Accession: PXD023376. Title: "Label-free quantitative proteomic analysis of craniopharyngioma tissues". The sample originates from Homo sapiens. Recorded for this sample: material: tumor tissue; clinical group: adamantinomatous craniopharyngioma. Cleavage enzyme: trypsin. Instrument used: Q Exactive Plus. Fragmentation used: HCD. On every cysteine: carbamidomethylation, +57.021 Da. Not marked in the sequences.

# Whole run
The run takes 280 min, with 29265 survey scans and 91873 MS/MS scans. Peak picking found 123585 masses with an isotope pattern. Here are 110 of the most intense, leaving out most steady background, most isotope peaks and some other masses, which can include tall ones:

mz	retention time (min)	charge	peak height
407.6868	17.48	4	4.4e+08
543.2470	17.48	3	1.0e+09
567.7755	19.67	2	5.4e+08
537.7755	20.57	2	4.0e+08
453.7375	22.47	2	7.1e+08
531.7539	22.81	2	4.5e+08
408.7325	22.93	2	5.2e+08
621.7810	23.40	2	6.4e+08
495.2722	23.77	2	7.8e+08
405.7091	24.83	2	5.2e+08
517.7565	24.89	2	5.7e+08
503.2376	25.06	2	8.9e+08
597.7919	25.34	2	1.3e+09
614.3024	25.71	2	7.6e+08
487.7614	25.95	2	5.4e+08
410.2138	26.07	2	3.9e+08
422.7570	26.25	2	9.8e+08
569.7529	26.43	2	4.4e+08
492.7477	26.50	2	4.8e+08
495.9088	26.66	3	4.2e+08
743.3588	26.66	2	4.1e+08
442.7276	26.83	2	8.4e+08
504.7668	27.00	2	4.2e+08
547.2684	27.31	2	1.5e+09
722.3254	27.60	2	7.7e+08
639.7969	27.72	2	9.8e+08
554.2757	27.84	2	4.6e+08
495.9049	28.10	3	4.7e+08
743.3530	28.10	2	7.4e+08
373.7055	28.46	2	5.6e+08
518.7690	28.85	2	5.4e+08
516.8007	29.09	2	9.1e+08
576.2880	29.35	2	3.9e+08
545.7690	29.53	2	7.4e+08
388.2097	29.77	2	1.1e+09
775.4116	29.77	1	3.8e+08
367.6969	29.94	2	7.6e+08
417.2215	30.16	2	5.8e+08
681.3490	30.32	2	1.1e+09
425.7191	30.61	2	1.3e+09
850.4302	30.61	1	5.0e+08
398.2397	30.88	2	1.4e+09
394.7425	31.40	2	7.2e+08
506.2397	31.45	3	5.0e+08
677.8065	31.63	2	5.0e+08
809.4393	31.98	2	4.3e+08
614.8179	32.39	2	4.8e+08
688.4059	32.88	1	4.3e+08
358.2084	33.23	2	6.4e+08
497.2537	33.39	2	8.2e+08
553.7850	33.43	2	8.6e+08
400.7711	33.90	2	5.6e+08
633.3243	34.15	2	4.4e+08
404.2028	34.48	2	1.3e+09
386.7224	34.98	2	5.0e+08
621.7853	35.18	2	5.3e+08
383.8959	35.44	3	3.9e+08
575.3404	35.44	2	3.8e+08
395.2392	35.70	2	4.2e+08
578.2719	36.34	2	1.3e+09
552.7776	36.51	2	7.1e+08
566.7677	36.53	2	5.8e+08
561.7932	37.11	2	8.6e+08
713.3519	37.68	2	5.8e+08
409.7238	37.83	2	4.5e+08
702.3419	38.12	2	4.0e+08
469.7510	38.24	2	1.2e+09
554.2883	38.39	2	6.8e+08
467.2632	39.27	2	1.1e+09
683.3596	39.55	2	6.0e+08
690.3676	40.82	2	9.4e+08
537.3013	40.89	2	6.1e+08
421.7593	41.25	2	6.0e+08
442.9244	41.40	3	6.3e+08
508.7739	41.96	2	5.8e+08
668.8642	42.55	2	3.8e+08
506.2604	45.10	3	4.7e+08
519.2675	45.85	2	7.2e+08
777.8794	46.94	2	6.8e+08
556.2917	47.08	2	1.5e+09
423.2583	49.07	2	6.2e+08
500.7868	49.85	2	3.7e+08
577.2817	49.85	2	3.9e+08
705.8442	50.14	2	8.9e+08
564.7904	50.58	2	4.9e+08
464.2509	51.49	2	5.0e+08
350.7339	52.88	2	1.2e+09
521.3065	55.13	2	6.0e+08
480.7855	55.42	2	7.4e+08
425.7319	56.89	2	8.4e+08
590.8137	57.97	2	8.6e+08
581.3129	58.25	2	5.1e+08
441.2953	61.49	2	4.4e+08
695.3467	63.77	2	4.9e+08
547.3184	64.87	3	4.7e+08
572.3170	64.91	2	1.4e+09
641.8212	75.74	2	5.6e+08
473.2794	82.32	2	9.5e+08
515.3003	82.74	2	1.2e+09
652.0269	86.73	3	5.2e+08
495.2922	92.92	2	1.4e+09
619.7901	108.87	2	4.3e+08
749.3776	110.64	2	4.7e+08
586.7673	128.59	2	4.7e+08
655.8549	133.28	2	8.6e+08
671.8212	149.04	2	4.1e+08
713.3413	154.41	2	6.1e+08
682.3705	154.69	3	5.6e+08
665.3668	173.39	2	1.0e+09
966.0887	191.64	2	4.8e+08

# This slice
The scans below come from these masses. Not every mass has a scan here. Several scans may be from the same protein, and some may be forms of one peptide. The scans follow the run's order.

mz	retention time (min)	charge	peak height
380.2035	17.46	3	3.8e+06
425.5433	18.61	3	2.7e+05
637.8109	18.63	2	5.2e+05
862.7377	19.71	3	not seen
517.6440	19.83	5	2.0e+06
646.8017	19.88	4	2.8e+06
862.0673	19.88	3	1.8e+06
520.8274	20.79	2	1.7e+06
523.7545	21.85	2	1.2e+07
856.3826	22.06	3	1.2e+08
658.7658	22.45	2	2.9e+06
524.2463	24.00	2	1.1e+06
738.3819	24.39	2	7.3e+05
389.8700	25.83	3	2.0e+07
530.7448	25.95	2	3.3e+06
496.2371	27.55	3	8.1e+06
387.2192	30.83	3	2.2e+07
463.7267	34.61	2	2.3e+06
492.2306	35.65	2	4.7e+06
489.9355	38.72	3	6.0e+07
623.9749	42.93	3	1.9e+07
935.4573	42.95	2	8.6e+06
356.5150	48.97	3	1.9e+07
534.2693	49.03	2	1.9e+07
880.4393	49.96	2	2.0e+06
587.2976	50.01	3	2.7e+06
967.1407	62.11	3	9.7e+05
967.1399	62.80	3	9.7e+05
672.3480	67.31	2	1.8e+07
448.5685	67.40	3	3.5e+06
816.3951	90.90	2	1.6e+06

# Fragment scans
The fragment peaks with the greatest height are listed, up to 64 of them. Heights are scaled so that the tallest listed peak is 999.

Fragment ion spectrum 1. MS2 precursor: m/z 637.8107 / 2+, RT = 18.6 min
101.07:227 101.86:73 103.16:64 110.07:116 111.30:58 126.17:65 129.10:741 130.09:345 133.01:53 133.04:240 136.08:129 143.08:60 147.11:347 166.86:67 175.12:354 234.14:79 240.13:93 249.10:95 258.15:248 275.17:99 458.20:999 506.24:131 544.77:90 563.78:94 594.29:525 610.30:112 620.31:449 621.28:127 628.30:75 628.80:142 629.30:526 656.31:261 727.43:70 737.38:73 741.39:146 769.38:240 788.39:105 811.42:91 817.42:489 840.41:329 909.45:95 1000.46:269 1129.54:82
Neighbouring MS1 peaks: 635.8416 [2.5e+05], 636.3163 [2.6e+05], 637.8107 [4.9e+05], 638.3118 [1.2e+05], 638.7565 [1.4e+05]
Proposed peptide: RGEDPTIACQK
Probability correct: 99%
Protein: N(4)-(beta-N-acetylglucosaminyl)-L-asparaginase (AGA, P20933)
Peak annotations:
- 147.11: y1
- 275.17: y2
- 506.24: y4
- 817.42: y7
- 458.20: b4
- 656.31: b6
- 769.38: b7
- 840.41: b8
- 1000.46: b9
- 129.10: y1-H2O
- 130.09: y1-NH3
- 258.15: y2-NH3
- 628.30: a6
- 741.39: a7
- 628.80: p-H2O²⁺
- 629.30: p-NH3²⁺
- 101.07: immonium Q
- 133.04: immonium C(cam)

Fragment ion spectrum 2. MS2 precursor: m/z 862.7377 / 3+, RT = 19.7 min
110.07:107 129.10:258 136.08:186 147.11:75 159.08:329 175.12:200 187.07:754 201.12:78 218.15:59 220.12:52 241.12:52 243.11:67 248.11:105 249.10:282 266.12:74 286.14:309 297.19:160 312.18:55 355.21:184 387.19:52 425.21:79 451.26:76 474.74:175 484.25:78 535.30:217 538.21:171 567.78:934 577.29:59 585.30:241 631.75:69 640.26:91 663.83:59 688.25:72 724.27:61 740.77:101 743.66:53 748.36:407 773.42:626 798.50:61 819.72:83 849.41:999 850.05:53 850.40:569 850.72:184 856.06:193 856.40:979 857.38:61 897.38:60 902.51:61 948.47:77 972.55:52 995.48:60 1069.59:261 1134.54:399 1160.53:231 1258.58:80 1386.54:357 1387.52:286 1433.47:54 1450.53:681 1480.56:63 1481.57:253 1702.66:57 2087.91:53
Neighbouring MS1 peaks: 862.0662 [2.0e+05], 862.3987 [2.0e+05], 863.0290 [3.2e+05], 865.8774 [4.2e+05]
Proposed peptide: QHNESSHNFESMSPAKPVQHHR with an M+2 precursor
Probability correct: 65%
Other possibilities: QHNESSHN[Deamidated]FESMSPAKPVQHHR with an M+1 precursor (confidence 15%); QHN[Deamidated]ESSHNFESMSPAKPVQHHR with an M+1 precursor (confidence 10%)
Protein: Sclerostin domain-containing protein 1 (SOSTDC1, Q6X4U4)
Peak annotations for the first candidate:
- 175.12: y1
- 312.18: y2
- 577.29: y4
- 773.42: y6
- 451.26: y7²⁺
- 972.55: y8
- 1069.59: y9
- 535.30: y9²⁺
- 266.12: b2
- 248.11: b2-H2O
- 249.10: b2-NH3
- 640.26: b11-H2O²⁺
- 897.38: b16-H2O²⁺
- 856.06: p-H2O³⁺
- 856.40: p-NH3³⁺
- 297.19: int PAK
- 110.07: immonium H

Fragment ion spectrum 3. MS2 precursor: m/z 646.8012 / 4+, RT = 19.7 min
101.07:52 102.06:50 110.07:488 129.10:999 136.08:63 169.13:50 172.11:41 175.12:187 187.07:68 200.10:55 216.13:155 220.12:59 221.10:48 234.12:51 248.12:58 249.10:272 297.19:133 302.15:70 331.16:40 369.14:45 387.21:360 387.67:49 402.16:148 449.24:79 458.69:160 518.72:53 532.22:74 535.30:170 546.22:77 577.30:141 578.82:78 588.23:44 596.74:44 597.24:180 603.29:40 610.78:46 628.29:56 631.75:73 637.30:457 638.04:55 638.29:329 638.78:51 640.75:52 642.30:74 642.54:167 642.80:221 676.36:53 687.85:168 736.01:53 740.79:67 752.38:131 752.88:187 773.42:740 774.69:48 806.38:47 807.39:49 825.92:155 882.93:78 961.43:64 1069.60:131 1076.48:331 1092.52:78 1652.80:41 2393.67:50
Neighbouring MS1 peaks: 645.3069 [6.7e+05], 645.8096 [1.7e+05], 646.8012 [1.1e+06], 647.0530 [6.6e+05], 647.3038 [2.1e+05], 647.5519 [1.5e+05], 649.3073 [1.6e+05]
Proposed peptide: QHNESSHNFESMSPAKPVQHHR
Probability correct: 99%
Protein: Sclerostin domain-containing protein 1 (SOSTDC1, Q6X4U4)
Peak annotations:
- 175.12: y1
- 449.24: y3
- 577.30: y4
- 676.36: y5
- 773.42: y6
- 387.21: y6²⁺
- 1069.60: y9
- 535.30: y9²⁺
- 578.82: y10²⁺
- 687.85: y12²⁺
- 752.38: y13²⁺
- 825.92: y14²⁺
- 882.93: y15²⁺
- 248.12: b2-H2O
- 249.10: b2-NH3
- 402.16: b7-NH3²⁺
- 458.69: b8-H2O²⁺
- 532.22: b9-H2O²⁺
- 596.74: b10-H2O²⁺
- 597.24: b10-NH3²⁺
- 640.75: b11-NH3²⁺
- 101.07: a1
- 642.30: p-H2O⁴⁺
- 642.54: p-NH3⁴⁺
- 297.19: int PAK
- 102.06: immonium E
- 110.07: immonium H
- 642.80: p-NH3⁴⁺ 13C
- 752.88: y13²⁺ 13C

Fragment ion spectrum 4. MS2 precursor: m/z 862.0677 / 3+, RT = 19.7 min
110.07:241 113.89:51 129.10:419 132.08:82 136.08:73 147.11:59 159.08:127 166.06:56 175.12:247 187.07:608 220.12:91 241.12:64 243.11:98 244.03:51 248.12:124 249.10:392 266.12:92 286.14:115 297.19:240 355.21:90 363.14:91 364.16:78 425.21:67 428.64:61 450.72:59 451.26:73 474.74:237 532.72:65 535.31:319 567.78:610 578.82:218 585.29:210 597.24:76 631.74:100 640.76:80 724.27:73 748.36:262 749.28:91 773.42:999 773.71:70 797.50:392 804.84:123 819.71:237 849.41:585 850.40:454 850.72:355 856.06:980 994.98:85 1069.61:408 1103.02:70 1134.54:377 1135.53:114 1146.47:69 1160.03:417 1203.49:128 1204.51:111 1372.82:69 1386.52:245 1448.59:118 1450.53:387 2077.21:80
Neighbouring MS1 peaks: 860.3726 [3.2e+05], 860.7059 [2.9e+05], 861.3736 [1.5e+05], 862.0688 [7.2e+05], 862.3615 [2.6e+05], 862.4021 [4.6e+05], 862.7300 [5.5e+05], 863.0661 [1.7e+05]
Same neutral mass as scan 3, in a different charge state and at about the same time. Recurring here: that scan's y1, y6, y9, y9²⁺ and y10²⁺.
Proposed peptide: QHNESSHNFESMSPAKPVQHHR
Probability correct: 90%
Protein: Sclerostin domain-containing protein 1 (SOSTDC1, Q6X4U4)
Peak annotations:
- 175.12: y1
- 773.42: y6
- 451.26: y7²⁺
- 1069.61: y9
- 535.31: y9²⁺
- 578.82: y10²⁺
- 994.98: y17²⁺
- 1103.02: y19²⁺
- 1160.03: y20²⁺
- 266.12: b2
- 248.12: b2-H2O
- 249.10: b2-NH3
- 363.14: b3-NH3
- 532.72: b9-NH3²⁺
- 597.24: b10-NH3²⁺
- 640.76: b11-NH3²⁺
- 856.06: p-H2O³⁺
- 297.19: int PAK
- 110.07: immonium H

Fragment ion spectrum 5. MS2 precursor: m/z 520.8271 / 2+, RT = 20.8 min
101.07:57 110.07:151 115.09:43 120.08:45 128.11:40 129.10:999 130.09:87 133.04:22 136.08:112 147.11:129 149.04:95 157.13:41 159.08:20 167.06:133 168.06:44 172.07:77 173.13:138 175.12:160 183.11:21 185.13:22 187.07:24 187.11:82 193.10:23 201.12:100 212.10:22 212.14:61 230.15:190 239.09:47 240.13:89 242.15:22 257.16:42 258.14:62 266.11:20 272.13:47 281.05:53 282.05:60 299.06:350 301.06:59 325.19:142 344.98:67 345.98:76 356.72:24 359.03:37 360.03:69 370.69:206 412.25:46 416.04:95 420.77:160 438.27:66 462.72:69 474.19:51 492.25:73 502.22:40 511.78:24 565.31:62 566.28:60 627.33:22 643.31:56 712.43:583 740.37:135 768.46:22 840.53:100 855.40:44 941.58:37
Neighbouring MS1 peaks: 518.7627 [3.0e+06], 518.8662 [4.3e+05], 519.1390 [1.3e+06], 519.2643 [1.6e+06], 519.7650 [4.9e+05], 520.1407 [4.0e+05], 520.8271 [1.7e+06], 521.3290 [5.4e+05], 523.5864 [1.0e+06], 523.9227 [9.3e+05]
Proposed peptide: VTKPVQIQK
Probability correct: 99%
Protein: RNA-binding protein 28 (RBM28, Q9NW13)
Peak annotations:
- 147.11: y1
- 712.43: y6
- 356.72: y6²⁺
- 840.53: y7
- 420.77: y7²⁺
- 941.58: y8
- 201.12: b2
- 129.10: y1-H2O
- 130.09: y1-NH3
- 257.16: y2-H2O
- 258.14: y2-NH3
- 412.25: y7-NH3²⁺
- 183.11: b2-H2O
- 173.13: a2
- 325.19: int PVQ
- 438.27: int PVQI
- 101.07: immonium Q

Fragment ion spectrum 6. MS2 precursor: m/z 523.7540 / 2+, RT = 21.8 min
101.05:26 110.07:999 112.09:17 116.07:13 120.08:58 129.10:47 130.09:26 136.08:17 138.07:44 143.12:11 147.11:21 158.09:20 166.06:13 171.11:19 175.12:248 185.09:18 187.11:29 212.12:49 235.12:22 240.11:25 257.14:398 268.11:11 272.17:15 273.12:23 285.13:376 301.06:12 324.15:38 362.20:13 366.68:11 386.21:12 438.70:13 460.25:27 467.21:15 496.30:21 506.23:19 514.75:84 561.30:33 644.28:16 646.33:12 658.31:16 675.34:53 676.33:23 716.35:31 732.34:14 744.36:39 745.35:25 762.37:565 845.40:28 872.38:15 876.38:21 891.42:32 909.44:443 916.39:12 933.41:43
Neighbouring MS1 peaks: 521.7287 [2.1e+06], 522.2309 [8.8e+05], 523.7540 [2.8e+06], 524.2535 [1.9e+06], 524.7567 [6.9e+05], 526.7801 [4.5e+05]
Proposed peptide: HFSNTGLDR
Probability correct: 99%
Protein: Sclerostin domain-containing protein 1 (SOSTDC1, Q6X4U4)
Peak annotations:
- 175.12: y1
- 460.25: y4
- 561.30: y5
- 675.34: y6
- 762.37: y7
- 909.44: y8
- 285.13: b2
- 644.28: b6
- 872.38: b8
- 158.09: y1-NH3
- 273.12: y2-NH3
- 386.21: y3-NH3
- 658.31: y6-NH3
- 744.36: y7-H2O
- 745.35: y7-NH3
- 891.42: y8-H2O
- 257.14: a2
- 514.75: p-H2O²⁺
- 143.12: int GL-CO
- 171.11: int GL
- 110.07: immonium H
- 112.09: immonium R-NH3
- 120.08: immonium F

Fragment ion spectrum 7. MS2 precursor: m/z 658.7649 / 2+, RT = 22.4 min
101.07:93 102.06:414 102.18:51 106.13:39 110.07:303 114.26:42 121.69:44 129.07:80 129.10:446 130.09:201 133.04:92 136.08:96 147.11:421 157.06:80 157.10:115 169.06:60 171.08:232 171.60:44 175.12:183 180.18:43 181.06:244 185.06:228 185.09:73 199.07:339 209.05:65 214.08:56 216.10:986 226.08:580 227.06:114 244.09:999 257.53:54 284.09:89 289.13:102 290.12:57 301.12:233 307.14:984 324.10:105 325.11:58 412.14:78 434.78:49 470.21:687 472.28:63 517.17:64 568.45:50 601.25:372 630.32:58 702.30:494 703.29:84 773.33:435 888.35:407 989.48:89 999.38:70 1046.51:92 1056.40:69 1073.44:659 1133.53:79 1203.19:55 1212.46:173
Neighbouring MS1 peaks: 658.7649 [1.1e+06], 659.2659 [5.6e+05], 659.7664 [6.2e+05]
Proposed peptide: NEGQDATMYCK
Probability correct: 99%
Protein: Neuroplastin (NPTN, Q9Y639)
Peak annotations:
- 147.11: y1
- 307.14: y2
- 470.21: y3
- 601.25: y4
- 702.30: y5
- 773.33: y6
- 888.35: y7
- 1073.44: y9
- 244.09: b2
- 301.12: b3
- 129.10: y1-H2O
- 130.09: y1-NH3
- 289.13: y2-H2O
- 290.12: y2-NH3
- 999.38: y8-NH3
- 1056.40: y9-NH3
- 226.08: b2-H2O
- 227.06: b2-NH3
- 284.09: b3-NH3
- 412.14: b4-NH3
- 216.10: a2
- 324.10: int YC
- 101.07: immonium Q
- 102.06: immonium E
- 133.04: immonium C(cam)
- 136.08: immonium Y

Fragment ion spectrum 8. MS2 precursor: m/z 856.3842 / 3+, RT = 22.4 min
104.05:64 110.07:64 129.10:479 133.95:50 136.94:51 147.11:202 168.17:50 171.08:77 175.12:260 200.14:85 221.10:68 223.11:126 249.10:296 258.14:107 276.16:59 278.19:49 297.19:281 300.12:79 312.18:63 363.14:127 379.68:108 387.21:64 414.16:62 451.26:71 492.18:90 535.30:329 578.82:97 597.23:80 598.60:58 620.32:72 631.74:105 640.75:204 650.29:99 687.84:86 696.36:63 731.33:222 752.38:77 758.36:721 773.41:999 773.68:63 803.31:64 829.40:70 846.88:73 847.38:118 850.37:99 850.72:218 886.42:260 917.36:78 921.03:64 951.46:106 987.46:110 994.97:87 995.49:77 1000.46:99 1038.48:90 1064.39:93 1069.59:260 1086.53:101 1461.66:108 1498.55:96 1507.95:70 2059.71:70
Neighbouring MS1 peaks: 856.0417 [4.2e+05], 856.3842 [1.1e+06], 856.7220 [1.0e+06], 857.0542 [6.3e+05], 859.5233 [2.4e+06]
Against scan 3, this peptide measures about 17.04 Da lighter. The peaks in common include scan 3's y1, y6, y6²⁺, y9, y9²⁺, y10²⁺ and y13²⁺.
Proposed peptide: [Gln->pyro-Glu]-QHNESSHNFESMSPAKPVQHHR
Probability correct: 90%
Protein: Sclerostin domain-containing protein 1 (SOSTDC1, Q6X4U4)
Peak annotations:
- 175.12: y1
- 312.18: y2
- 773.41: y6
- 387.21: y6²⁺
- 451.26: y7²⁺
- 1069.59: y9
- 535.30: y9²⁺
- 578.82: y10²⁺
- 752.38: y13²⁺
- 951.46: y16²⁺
- 994.97: y17²⁺
- 1038.48: y18²⁺
- 249.10: b2
- 363.14: b3
- 492.18: b4
- 803.31: b7
- 917.36: b8
- 597.23: b10²⁺
- 640.75: b11²⁺
- 1498.55: b13
- 631.74: b11-H2O²⁺
- 221.10: a2
- 850.37: p-H2O³⁺
- 850.72: p-NH3³⁺
- 200.14: int AK
- 297.19: int PAK
- 104.05: immonium M
- 110.07: immonium H

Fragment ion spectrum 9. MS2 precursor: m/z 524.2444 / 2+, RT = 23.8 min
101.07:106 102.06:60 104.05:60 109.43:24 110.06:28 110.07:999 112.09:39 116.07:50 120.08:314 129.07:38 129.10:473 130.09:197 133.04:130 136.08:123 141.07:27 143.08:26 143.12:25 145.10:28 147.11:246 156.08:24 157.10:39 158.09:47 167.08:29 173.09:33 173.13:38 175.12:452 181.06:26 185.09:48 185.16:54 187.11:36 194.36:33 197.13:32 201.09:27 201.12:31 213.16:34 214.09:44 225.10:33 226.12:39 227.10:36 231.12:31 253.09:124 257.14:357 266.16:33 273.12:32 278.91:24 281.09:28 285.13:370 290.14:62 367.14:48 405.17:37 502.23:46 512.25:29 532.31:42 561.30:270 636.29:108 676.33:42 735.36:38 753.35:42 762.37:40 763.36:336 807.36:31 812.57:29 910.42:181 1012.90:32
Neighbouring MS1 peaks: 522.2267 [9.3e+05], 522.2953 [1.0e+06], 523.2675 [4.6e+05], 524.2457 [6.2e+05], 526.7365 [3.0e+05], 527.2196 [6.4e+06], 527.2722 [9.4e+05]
Relative to scan 6, the neutral mass is about 0.98 Da heavier. The peaks in common include scan 6's b2, y1 and y5. Moved by the same mass: scan 6's y6 to 676.33, y7 to 763.36, y8 to 910.42.
Proposed peptide: HFSN[Deamidated]TGLDR
Probability correct: 99%
Protein: Sclerostin domain-containing protein 1 (SOSTDC1, Q6X4U4)
Peak annotations:
- 175.12: y1
- 290.14: y2
- 561.30: y5
- 676.33: y6
- 763.36: y7
- 910.42: y8
- 285.13: b2
- 158.09: y1-NH3
- 273.12: y2-NH3
- 257.14: a2
- 110.07: immonium H
- 112.09: immonium R-NH3
- 120.08: immonium F

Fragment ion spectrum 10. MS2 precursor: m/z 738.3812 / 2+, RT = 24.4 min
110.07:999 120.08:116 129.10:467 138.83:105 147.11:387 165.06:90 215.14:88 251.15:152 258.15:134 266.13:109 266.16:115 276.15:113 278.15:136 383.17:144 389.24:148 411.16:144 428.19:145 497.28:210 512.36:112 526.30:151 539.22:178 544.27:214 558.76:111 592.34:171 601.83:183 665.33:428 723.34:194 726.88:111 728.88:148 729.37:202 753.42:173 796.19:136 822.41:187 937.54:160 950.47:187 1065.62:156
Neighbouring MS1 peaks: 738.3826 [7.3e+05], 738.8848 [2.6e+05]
Proposed peptide: GSEHQAIVQHLEK
Probability correct: 99%
Protein: Protein RRP5 homolog (PDCD11, Q14690)
Peak annotations:
- 147.11: y1
- 276.15: y2
- 389.24: y3
- 526.30: y4
- 753.42: y6
- 937.54: y8
- 1065.62: y9
- 601.83: y10²⁺
- 411.16: b4
- 539.22: b5
- 723.34: b7
- 822.41: b8
- 950.47: b9
- 544.27: b10²⁺
- 665.33: b12²⁺
- 129.10: y1-H2O
- 258.15: y2-H2O
- 383.17: a4
- 729.37: p-H2O²⁺
- 251.15: int HL
- 266.13: int HQ
- 110.07: immonium H

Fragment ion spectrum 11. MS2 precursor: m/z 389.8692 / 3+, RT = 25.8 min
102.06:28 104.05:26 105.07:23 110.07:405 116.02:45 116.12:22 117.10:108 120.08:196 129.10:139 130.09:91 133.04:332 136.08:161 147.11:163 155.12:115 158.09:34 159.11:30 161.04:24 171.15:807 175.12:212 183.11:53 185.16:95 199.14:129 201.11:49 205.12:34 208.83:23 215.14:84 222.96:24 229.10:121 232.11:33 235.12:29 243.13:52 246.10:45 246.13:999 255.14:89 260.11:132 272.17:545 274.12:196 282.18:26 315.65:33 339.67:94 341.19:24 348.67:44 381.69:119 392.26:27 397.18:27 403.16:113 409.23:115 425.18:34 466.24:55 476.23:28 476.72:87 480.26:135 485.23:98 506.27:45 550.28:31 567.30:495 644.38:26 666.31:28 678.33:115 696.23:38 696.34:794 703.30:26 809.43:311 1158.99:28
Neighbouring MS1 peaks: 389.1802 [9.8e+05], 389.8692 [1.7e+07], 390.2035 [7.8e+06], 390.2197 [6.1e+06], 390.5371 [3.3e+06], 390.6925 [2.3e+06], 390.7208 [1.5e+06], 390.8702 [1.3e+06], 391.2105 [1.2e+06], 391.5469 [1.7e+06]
Proposed peptide: VVCLESAHPR
Probability correct: 99%
Protein: LEM domain-containing protein 2 (LEMD2, Q8NC56)
Peak annotations:
- 175.12: y1
- 272.17: y2
- 409.23: y3
- 205.12: y3²⁺
- 480.26: y4
- 567.30: y5
- 696.34: y6
- 348.67: y6²⁺
- 809.43: y7
- 485.23: y8²⁺
- 199.14: b2
- 158.09: y1-NH3
- 255.14: y2-NH3
- 550.28: y5-NH3
- 678.33: y6-H2O
- 339.67: y6-H2O²⁺
- 476.23: y8-H2O²⁺
- 476.72: y8-NH3²⁺
- 171.15: a2
- 215.14: int LE-CO
- 232.11: int VC-CO
- 235.12: int HP
- 243.13: int LE
- 246.13: int CL-CO
- 260.11: int VC
- 274.12: int CL
- 403.16: int CLE
- 425.18: int ESAH
- 102.06: immonium E
- 110.07: immonium H
- 133.04: immonium C(cam)

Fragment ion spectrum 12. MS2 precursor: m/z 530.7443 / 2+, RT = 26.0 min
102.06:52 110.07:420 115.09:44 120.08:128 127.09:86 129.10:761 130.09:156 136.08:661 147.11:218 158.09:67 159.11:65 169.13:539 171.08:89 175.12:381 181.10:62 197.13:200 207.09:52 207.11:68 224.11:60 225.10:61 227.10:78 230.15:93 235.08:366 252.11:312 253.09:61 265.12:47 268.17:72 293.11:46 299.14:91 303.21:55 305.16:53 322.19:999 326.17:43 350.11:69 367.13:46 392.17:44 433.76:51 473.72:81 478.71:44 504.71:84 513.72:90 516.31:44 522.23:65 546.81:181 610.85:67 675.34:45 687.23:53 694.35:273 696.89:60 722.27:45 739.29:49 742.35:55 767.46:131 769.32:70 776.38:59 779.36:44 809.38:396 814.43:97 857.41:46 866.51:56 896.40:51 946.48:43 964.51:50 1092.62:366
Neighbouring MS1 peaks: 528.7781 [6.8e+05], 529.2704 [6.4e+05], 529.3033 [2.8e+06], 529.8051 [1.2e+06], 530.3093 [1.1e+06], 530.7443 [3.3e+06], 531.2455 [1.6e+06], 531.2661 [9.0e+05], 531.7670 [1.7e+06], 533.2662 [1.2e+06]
Proposed peptide: NHDGSIDFR
Probability correct: 99%
Protein: Lysophosphatidylcholine acyltransferase 2 (LPCAT2, Q7L5N7)
Peak annotations:
- 175.12: y1
- 322.19: y2
- 694.35: y6
- 809.38: y7
- 473.72: y8²⁺
- 252.11: b2
- 367.13: b3
- 739.29: b7
- 158.09: y1-NH3
- 305.16: y2-NH3
- 235.08: b2-NH3
- 350.11: b3-NH3
- 722.27: b7-NH3
- 224.11: a2
- 522.23: p-NH3²⁺
- 225.10: int HD-CO
- 253.09: int HD
- 110.07: immonium H
- 120.08: immonium F

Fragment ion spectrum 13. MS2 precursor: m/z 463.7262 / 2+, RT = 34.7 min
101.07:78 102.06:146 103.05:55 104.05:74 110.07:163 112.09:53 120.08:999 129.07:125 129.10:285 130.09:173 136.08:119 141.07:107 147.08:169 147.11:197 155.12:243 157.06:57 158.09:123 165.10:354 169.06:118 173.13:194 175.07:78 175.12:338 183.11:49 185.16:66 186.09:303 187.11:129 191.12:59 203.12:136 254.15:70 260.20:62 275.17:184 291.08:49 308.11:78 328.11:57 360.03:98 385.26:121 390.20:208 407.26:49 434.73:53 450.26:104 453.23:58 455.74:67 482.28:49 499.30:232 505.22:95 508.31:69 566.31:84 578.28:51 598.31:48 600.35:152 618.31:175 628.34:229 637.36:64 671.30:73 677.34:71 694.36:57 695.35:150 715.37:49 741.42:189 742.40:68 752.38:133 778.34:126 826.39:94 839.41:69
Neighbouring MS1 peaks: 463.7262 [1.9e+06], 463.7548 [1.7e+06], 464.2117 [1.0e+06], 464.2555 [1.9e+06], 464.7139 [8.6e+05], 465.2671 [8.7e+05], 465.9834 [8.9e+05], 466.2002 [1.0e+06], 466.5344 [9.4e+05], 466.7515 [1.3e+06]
Proposed peptide: SSDETFLK
Probability correct: 98%
Protein: Transmembrane glycoprotein NMB (GPNMB, Q14956)
Peak annotations:
- 147.11: y1
- 260.20: y2
- 407.26: y3
- 508.31: y4
- 637.36: y5
- 752.38: y6
- 839.41: y7
- 175.07: b2
- 129.10: y1-H2O
- 130.09: y1-NH3
- 157.06: b2-H2O
- 147.08: a2
- 102.06: immonium E
- 120.08: immonium F

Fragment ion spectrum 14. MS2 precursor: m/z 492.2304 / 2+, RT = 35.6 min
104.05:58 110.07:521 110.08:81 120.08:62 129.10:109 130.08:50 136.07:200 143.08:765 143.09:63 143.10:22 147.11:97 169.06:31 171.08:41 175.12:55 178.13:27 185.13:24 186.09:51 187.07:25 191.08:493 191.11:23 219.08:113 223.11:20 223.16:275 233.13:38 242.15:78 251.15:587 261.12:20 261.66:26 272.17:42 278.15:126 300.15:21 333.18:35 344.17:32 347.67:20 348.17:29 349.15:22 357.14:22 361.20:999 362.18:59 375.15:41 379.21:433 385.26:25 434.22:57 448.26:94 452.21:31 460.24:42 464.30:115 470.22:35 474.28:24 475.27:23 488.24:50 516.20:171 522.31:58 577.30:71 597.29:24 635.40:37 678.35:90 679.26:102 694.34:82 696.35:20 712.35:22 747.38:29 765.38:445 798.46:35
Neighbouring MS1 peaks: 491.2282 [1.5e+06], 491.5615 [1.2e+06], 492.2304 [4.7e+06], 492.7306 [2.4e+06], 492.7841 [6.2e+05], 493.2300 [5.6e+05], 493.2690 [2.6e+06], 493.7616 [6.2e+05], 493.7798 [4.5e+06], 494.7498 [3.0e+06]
Proposed peptide: SMSTEGLMK
Probability correct: 99%
Protein: Citrate synthase, mitochondrial (CS, O75390)
Peak annotations:
- 147.11: y1
- 278.15: y2
- 448.26: y4
- 577.30: y5
- 678.35: y6
- 765.38: y7
- 219.08: b2
- 130.08: y1-NH3
- 191.08: a2
- 300.15: int EGL
- 375.15: int STEG
- 104.05: immonium M

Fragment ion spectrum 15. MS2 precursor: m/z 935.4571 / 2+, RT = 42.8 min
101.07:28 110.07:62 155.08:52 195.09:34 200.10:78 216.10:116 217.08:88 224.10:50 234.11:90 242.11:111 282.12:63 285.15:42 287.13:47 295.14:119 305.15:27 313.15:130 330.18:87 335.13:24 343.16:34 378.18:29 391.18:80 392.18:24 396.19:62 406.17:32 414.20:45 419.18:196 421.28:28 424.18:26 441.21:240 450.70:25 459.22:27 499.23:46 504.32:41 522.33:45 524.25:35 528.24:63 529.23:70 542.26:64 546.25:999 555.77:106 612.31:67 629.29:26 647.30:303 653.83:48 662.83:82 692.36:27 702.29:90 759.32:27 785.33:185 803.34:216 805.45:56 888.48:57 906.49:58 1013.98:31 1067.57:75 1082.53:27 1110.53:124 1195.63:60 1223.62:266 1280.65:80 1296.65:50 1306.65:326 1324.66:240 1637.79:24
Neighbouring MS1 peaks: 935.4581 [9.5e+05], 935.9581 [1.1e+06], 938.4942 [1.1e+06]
Proposed peptide: SGHHPGETPPLITPGSAQS
Probability correct: 99%
Protein: FXYD domain-containing ion transport regulator 3 (FXYD3, Q14802)
Peak annotations:
- 234.11: y2
- 305.15: y3
- 392.18: y4
- 546.25: y6
- 647.30: y7
- 1067.57: y11
- 282.12: b3
- 419.18: b4
- 702.29: b7
- 803.34: b8
- 450.70: b9²⁺
- 499.23: b10²⁺
- 1110.53: b11
- 555.77: b11²⁺
- 1223.62: b12
- 612.31: b12²⁺
- 1324.66: b13
- 662.83: b13²⁺
- 216.10: y2-H2O
- 217.08: y2-NH3
- 287.13: y3-H2O
- 528.24: y6-H2O
- 529.23: y6-NH3
- 629.29: y7-H2O
- 1280.65: y13-NH3
- 785.33: b8-H2O
- 1306.65: b13-H2O
- 653.83: b13-H2O²⁺
- 391.18: a4
- 1082.53: a11
- 1195.63: a12
- 155.08: int PG
- 195.09: int GH
- 200.10: int AQ
- 224.10: int PGS-H2O
- 242.11: int PGS
- 313.15: int PGSA
- 343.16: int TPGS
- 421.28: int PPLI
- 441.21: int PGSAQ
- 101.07: immonium Q
- 110.07: immonium H

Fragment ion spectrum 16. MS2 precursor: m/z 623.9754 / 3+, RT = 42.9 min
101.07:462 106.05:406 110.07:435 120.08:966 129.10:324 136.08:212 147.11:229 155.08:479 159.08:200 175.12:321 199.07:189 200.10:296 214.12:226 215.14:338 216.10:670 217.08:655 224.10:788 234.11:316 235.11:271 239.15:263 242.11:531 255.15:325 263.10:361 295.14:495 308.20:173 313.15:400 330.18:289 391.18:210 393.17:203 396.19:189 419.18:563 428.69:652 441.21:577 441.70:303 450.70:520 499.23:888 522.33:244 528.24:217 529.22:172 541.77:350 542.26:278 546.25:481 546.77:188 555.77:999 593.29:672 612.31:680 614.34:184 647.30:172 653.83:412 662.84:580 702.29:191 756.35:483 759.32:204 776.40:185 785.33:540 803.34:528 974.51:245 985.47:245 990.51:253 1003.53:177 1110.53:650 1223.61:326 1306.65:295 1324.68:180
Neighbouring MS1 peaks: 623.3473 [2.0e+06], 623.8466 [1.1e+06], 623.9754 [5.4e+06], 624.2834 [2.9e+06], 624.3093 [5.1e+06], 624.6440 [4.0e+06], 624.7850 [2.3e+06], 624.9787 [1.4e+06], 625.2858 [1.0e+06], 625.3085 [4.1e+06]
Same neutral mass as scan 15, at another charge and at about the same time. Shared peaks include scan 15's b11²⁺, b12, b12²⁺, b13, b13²⁺, y2, y6 and y7.
Proposed peptide: SGHHPGETPPLITPGSAQS
Probability correct: 99%
Protein: FXYD domain-containing ion transport regulator 3 (FXYD3, Q14802)
Peak annotations:
- 106.05: y1
- 234.11: y2
- 546.25: y6
- 647.30: y7
- 419.18: b4
- 702.29: b7
- 803.34: b8
- 450.70: b9²⁺
- 499.23: b10²⁺
- 1110.53: b11
- 555.77: b11²⁺
- 1223.61: b12
- 612.31: b12²⁺
- 1324.68: b13
- 662.84: b13²⁺
- 216.10: y2-H2O
- 217.08: y2-NH3
- 528.24: y6-H2O
- 529.22: y6-NH3
- 785.33: b8-H2O
- 393.17: b8-H2O²⁺
- 441.70: b9-H2O²⁺
- 546.77: b11-H2O²⁺
- 1306.65: b13-H2O
- 653.83: b13-H2O²⁺
- 391.18: a4
- 155.08: int PG
- 159.08: int SA
- 200.10: int AQ
- 215.14: int IT
- 224.10: int PGS-H2O
- 242.11: int PGS
- 308.20: int PPL
- 313.15: int PGSA
- 441.21: int PGSAQ
- 522.33: int PPLIT
- 101.07: immonium Q
- 110.07: immonium H

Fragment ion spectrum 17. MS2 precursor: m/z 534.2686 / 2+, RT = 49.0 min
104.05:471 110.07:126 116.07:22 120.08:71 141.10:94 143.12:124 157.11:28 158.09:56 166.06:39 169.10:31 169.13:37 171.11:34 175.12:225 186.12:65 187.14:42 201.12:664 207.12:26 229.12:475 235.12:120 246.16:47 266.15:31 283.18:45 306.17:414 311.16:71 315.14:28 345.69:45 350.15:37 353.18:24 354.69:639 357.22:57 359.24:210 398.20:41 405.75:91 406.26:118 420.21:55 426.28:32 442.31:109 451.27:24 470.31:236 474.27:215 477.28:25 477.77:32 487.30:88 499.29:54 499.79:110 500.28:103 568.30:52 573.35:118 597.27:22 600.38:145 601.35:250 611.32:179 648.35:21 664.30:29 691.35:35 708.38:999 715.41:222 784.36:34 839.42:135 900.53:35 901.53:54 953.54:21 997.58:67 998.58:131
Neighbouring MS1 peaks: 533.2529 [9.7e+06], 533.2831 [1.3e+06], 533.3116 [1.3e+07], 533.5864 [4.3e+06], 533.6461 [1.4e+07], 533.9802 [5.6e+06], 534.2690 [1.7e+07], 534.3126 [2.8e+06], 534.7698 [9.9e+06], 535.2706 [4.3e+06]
Proposed peptide: DLMPHDLAR
Probability correct: 99%
Protein: Trifunctional enzyme subunit beta, mitochondrial (HADHB, P55084)
Peak annotations:
- 175.12: y1
- 246.16: y2
- 359.24: y3
- 474.27: y4
- 611.32: y5
- 306.17: y5²⁺
- 708.38: y6
- 354.69: y6²⁺
- 839.42: y7
- 420.21: y7²⁺
- 229.12: b2
- 157.11: y1-H2O
- 158.09: y1-NH3
- 691.35: y6-NH3
- 345.69: y6-H2O²⁺
- 201.12: a2
- 207.12: int PH-CO
- 235.12: int PH
- 350.15: int PHD
- 104.05: immonium M
- 110.07: immonium H

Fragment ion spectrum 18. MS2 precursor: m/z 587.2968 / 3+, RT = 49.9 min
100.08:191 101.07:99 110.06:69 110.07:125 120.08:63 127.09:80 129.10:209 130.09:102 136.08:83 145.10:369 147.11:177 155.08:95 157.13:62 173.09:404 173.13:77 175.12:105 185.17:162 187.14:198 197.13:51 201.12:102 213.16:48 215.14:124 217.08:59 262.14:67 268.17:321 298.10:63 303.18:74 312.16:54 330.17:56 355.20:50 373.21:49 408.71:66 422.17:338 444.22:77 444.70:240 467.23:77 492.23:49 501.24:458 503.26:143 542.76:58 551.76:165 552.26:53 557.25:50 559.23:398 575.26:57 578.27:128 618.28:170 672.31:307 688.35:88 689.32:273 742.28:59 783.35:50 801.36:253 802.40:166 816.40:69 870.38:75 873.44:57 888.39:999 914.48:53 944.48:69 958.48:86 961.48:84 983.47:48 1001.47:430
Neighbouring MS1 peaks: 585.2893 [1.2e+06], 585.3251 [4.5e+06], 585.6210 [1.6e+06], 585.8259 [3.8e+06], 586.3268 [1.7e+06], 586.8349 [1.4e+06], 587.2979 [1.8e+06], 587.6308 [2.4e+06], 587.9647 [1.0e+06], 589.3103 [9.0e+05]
Proposed peptide: KQCASLQAAIADAEQR
Probability correct: 99%
Protein: Keratin, type II cytoskeletal 6C (KRT6C, P48668) (or a close relative)
Peak annotations:
- 175.12: y1
- 303.18: y2
- 503.26: y4
- 618.28: y5
- 689.32: y6
- 802.40: y7
- 873.44: y8
- 944.48: y9
- 575.26: b5
- 688.35: b6
- 816.40: b7
- 408.71: b7²⁺
- 444.22: b8²⁺
- 958.48: b9
- 120.08: b2-H2O²⁺
- 557.25: b5-H2O
- 101.07: immonium Q

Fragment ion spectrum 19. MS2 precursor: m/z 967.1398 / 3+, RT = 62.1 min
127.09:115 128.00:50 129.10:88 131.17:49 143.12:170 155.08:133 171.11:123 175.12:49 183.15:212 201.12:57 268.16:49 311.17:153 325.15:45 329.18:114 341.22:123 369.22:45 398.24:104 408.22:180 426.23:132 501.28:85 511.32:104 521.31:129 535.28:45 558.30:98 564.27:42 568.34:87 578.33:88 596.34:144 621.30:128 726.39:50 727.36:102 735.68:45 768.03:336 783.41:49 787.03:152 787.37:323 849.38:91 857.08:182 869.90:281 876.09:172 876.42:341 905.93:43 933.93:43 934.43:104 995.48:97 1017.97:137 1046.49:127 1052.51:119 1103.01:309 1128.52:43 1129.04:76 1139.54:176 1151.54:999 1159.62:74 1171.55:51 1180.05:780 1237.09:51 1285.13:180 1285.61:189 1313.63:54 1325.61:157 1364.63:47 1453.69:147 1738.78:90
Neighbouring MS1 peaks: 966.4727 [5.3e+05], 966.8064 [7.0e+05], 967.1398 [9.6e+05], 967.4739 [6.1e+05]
Proposed peptide: KAELMGISTDIFPVDNSDTSSSVDGRR with an M+2 precursor
Probability correct: 55%
Protein: PHD finger protein 14 (PHF14, O94880), if the peptide is right
Peak annotations:
- 175.12: y1
- 1738.78: y16
- 869.90: y16²⁺
- 1285.13: y24²⁺
- 857.08: y24³⁺
- 329.18: b3
- 1159.62: b11
- 1017.97: b19²⁺
- 787.37: y15-H2O²⁺
- 311.17: b3-H2O
- 726.39: b7-NH3
- 1052.51: b20-H2O²⁺
- 1139.54: b22-H2O²⁺

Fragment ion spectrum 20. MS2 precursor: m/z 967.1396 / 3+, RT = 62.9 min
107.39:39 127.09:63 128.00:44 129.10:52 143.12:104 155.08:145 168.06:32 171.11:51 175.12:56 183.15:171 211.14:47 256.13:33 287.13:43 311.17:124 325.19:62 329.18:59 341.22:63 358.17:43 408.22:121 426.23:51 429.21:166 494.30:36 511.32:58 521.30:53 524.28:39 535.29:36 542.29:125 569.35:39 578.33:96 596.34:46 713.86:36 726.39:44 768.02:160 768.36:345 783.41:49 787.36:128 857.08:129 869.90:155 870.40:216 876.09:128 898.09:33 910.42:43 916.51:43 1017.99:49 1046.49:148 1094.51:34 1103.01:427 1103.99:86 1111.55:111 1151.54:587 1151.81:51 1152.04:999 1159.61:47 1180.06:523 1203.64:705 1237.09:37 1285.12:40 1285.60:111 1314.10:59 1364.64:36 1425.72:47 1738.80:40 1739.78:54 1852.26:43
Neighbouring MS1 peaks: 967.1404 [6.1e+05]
Proposed peptide: KAELMGISTDIFPVDNSDTSSSVDGRR with an M+2 precursor
Probability correct: 60%
Protein: PHD finger protein 14 (PHF14, O94880), if the peptide is right
Peak annotations:
- 175.12: y1
- 1738.80: y16
- 869.90: y16²⁺
- 1285.12: y24²⁺
- 857.08: y24³⁺
- 329.18: b3
- 1159.61: b11
- 1017.99: b19²⁺
- 787.36: y15-H2O²⁺
- 311.17: b3-H2O
- 726.39: b7-NH3
- 870.40: y16²⁺ 13C

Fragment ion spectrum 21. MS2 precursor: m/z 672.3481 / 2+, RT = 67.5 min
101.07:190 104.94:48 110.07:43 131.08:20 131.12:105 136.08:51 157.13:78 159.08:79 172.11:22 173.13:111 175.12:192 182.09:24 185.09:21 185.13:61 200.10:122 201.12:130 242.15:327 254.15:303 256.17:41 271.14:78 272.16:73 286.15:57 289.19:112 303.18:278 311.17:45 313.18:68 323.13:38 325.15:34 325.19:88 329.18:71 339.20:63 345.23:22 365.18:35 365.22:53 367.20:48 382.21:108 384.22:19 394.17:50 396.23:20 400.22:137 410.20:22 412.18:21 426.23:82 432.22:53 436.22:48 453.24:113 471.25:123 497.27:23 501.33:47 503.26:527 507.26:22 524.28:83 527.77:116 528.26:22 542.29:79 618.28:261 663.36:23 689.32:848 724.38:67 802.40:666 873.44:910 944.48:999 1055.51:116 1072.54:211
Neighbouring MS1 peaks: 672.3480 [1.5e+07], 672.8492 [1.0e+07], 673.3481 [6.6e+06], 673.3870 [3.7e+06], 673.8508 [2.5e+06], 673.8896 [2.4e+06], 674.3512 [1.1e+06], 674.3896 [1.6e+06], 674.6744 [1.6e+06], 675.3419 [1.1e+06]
Against scan 18, this peptide measures about 416.19 Da lighter. Shared peaks include scan 18's y1, y2, y4, y5, y6, y7, y8 and y9. Shifted by that mass: that scan's b5 to 159.08 (b2 here), b6 to 272.16 (b3 here), b7 to 400.22 (b4 here), b9 to 542.29 (b6 here).
Proposed peptide: ASLQAAIADAEQR
Probability correct: 99%
Protein: Keratin, type II cytoskeletal 6C (KRT6C, P48668) (or a close relative)
Peak annotations:
- 175.12: y1
- 303.18: y2
- 432.22: y3
- 503.26: y4
- 618.28: y5
- 689.32: y6
- 802.40: y7
- 873.44: y8
- 944.48: y9
- 1072.54: y10
- 159.08: b2
- 272.16: b3
- 400.22: b4
- 471.25: b5
- 542.29: b6
- 286.15: y2-NH3
- 1055.51: y10-NH3
- 527.77: y10-H2O²⁺
- 528.26: y10-NH3²⁺
- 254.15: b3-H2O
- 382.21: b4-H2O
- 453.24: b5-H2O
- 524.28: b6-H2O
- 131.08: a2
- 157.13: int AI-CO
- 172.11: int QA-CO
- 173.13: int SL-CO
- 185.13: int AI
- 200.10: int QA
- 201.12: int SL
- 242.15: int LQ
- 256.17: int AAI
- 271.14: int QAA
- 311.17: int SLQ-H2O
- 313.18: int LQA
- 329.18: int SLQ
- 384.22: int LQAA
- 101.07: immonium Q

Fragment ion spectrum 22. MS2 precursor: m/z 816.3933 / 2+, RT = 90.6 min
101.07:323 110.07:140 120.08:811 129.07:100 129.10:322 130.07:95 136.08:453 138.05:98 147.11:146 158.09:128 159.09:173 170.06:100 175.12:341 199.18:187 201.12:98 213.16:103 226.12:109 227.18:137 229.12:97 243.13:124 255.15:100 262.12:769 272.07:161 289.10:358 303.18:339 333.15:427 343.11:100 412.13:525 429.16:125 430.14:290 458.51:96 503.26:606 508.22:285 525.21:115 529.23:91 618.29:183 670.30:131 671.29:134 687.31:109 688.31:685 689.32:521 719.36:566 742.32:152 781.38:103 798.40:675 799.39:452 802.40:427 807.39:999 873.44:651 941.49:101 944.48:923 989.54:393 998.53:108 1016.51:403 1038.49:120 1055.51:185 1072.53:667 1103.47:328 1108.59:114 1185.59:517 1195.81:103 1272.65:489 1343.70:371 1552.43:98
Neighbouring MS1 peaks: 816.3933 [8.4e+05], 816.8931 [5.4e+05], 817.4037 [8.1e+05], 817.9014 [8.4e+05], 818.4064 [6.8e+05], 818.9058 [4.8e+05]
Compared with scan 18, this peptide measures about 128.10 Da lighter. Shared peaks include that scan's y1, y2, y4, y5, y6, y7, y8 and y9. Shifted by that mass: that scan's b7 to 688.31 (b6 here).
Proposed peptide: QCASLQAAIADAEQR
Probability correct: 99%
Protein: Keratin, type II cytoskeletal 6C (KRT6C, P48668) (or a close relative)
Peak annotations:
- 175.12: y1
- 303.18: y2
- 503.26: y4
- 618.29: y5
- 689.32: y6
- 802.40: y7
- 873.44: y8
- 944.48: y9
- 1072.53: y10
- 1272.65: y12
- 1343.70: y13
- 289.10: b2
- 688.31: b6
- 158.09: y1-NH3
- 1055.51: y10-NH3
- 272.07: b2-NH3
- 343.11: b3-NH3
- 429.16: b4-H2O
- 430.14: b4-NH3
- 670.30: b6-H2O
- 671.29: b6-NH3
- 742.32: b7-NH3
- 101.07: a1
- 807.39: p-H2O²⁺
- 201.12: int SL

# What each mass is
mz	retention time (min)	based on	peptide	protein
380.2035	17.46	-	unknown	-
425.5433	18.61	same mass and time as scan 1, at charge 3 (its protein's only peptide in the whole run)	RGEDPTIACQK	AGA (rests on one peptide)
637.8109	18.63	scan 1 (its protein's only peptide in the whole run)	RGEDPTIACQK	AGA (rests on one peptide)
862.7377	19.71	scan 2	QHNESSHNFESMSPAKPVQHHR with an M+2 precursor (uncertain)	SOSTDC1
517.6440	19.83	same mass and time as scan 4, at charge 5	QHNESSHNFESMSPAKPVQHHR	SOSTDC1
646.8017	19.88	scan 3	QHNESSHNFESMSPAKPVQHHR	SOSTDC1
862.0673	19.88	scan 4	QHNESSHNFESMSPAKPVQHHR	SOSTDC1
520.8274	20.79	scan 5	VTKPVQIQK	RBM28
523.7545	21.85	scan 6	HFSNTGLDR	SOSTDC1
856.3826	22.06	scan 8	[Gln->pyro-Glu]-QHNESSHNFESMSPAKPVQHHR	SOSTDC1
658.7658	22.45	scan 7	NEGQDATMYCK	NPTN
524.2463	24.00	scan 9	HFSN[Deamidated]TGLDR	SOSTDC1
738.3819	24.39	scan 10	GSEHQAIVQHLEK	PDCD11
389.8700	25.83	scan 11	VVCLESAHPR	LEMD2
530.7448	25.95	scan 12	NHDGSIDFR	LPCAT2
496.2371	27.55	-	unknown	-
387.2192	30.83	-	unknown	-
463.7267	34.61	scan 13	SSDETFLK	GPNMB
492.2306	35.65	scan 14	SMSTEGLMK	CS
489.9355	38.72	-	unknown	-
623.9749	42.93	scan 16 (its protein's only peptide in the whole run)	SGHHPGETPPLITPGSAQS	FXYD3 (rests on one peptide)
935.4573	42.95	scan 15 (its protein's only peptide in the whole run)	SGHHPGETPPLITPGSAQS	FXYD3 (rests on one peptide)
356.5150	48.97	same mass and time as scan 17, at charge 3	DLMPHDLAR	HADHB
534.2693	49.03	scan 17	DLMPHDLAR	HADHB
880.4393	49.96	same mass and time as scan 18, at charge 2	KQCASLQAAIADAEQR	KRT6C (or a close relative)
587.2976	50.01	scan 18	KQCASLQAAIADAEQR	KRT6C (or a close relative)
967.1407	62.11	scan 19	KAELMGISTDIFPVDNSDTSSSVDGRR with an M+2 precursor (uncertain)	PHF14, if the peptide is right
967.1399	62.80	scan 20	KAELMGISTDIFPVDNSDTSSSVDGRR with an M+2 precursor (uncertain)	PHF14, if the peptide is right
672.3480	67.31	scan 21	ASLQAAIADAEQR	KRT6C (or a close relative)
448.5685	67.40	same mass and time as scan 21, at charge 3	ASLQAAIADAEQR	KRT6C (or a close relative)
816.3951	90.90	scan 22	QCASLQAAIADAEQR	KRT6C (or a close relative)

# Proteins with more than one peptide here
- Scans 2, 3, 4, 6, 8 and 9: 2 peptides of Sclerostin domain-containing protein 1 (SOSTDC1, Q6X4U4). These scans cover residues 59-67 and 171-192 of its 206 residues.
- Scans 18, 21 and 22: 3 peptides of Keratin, type II cytoskeletal 6C (KRT6C, P48668). These scans cover residues 400-415 of its 564 residues.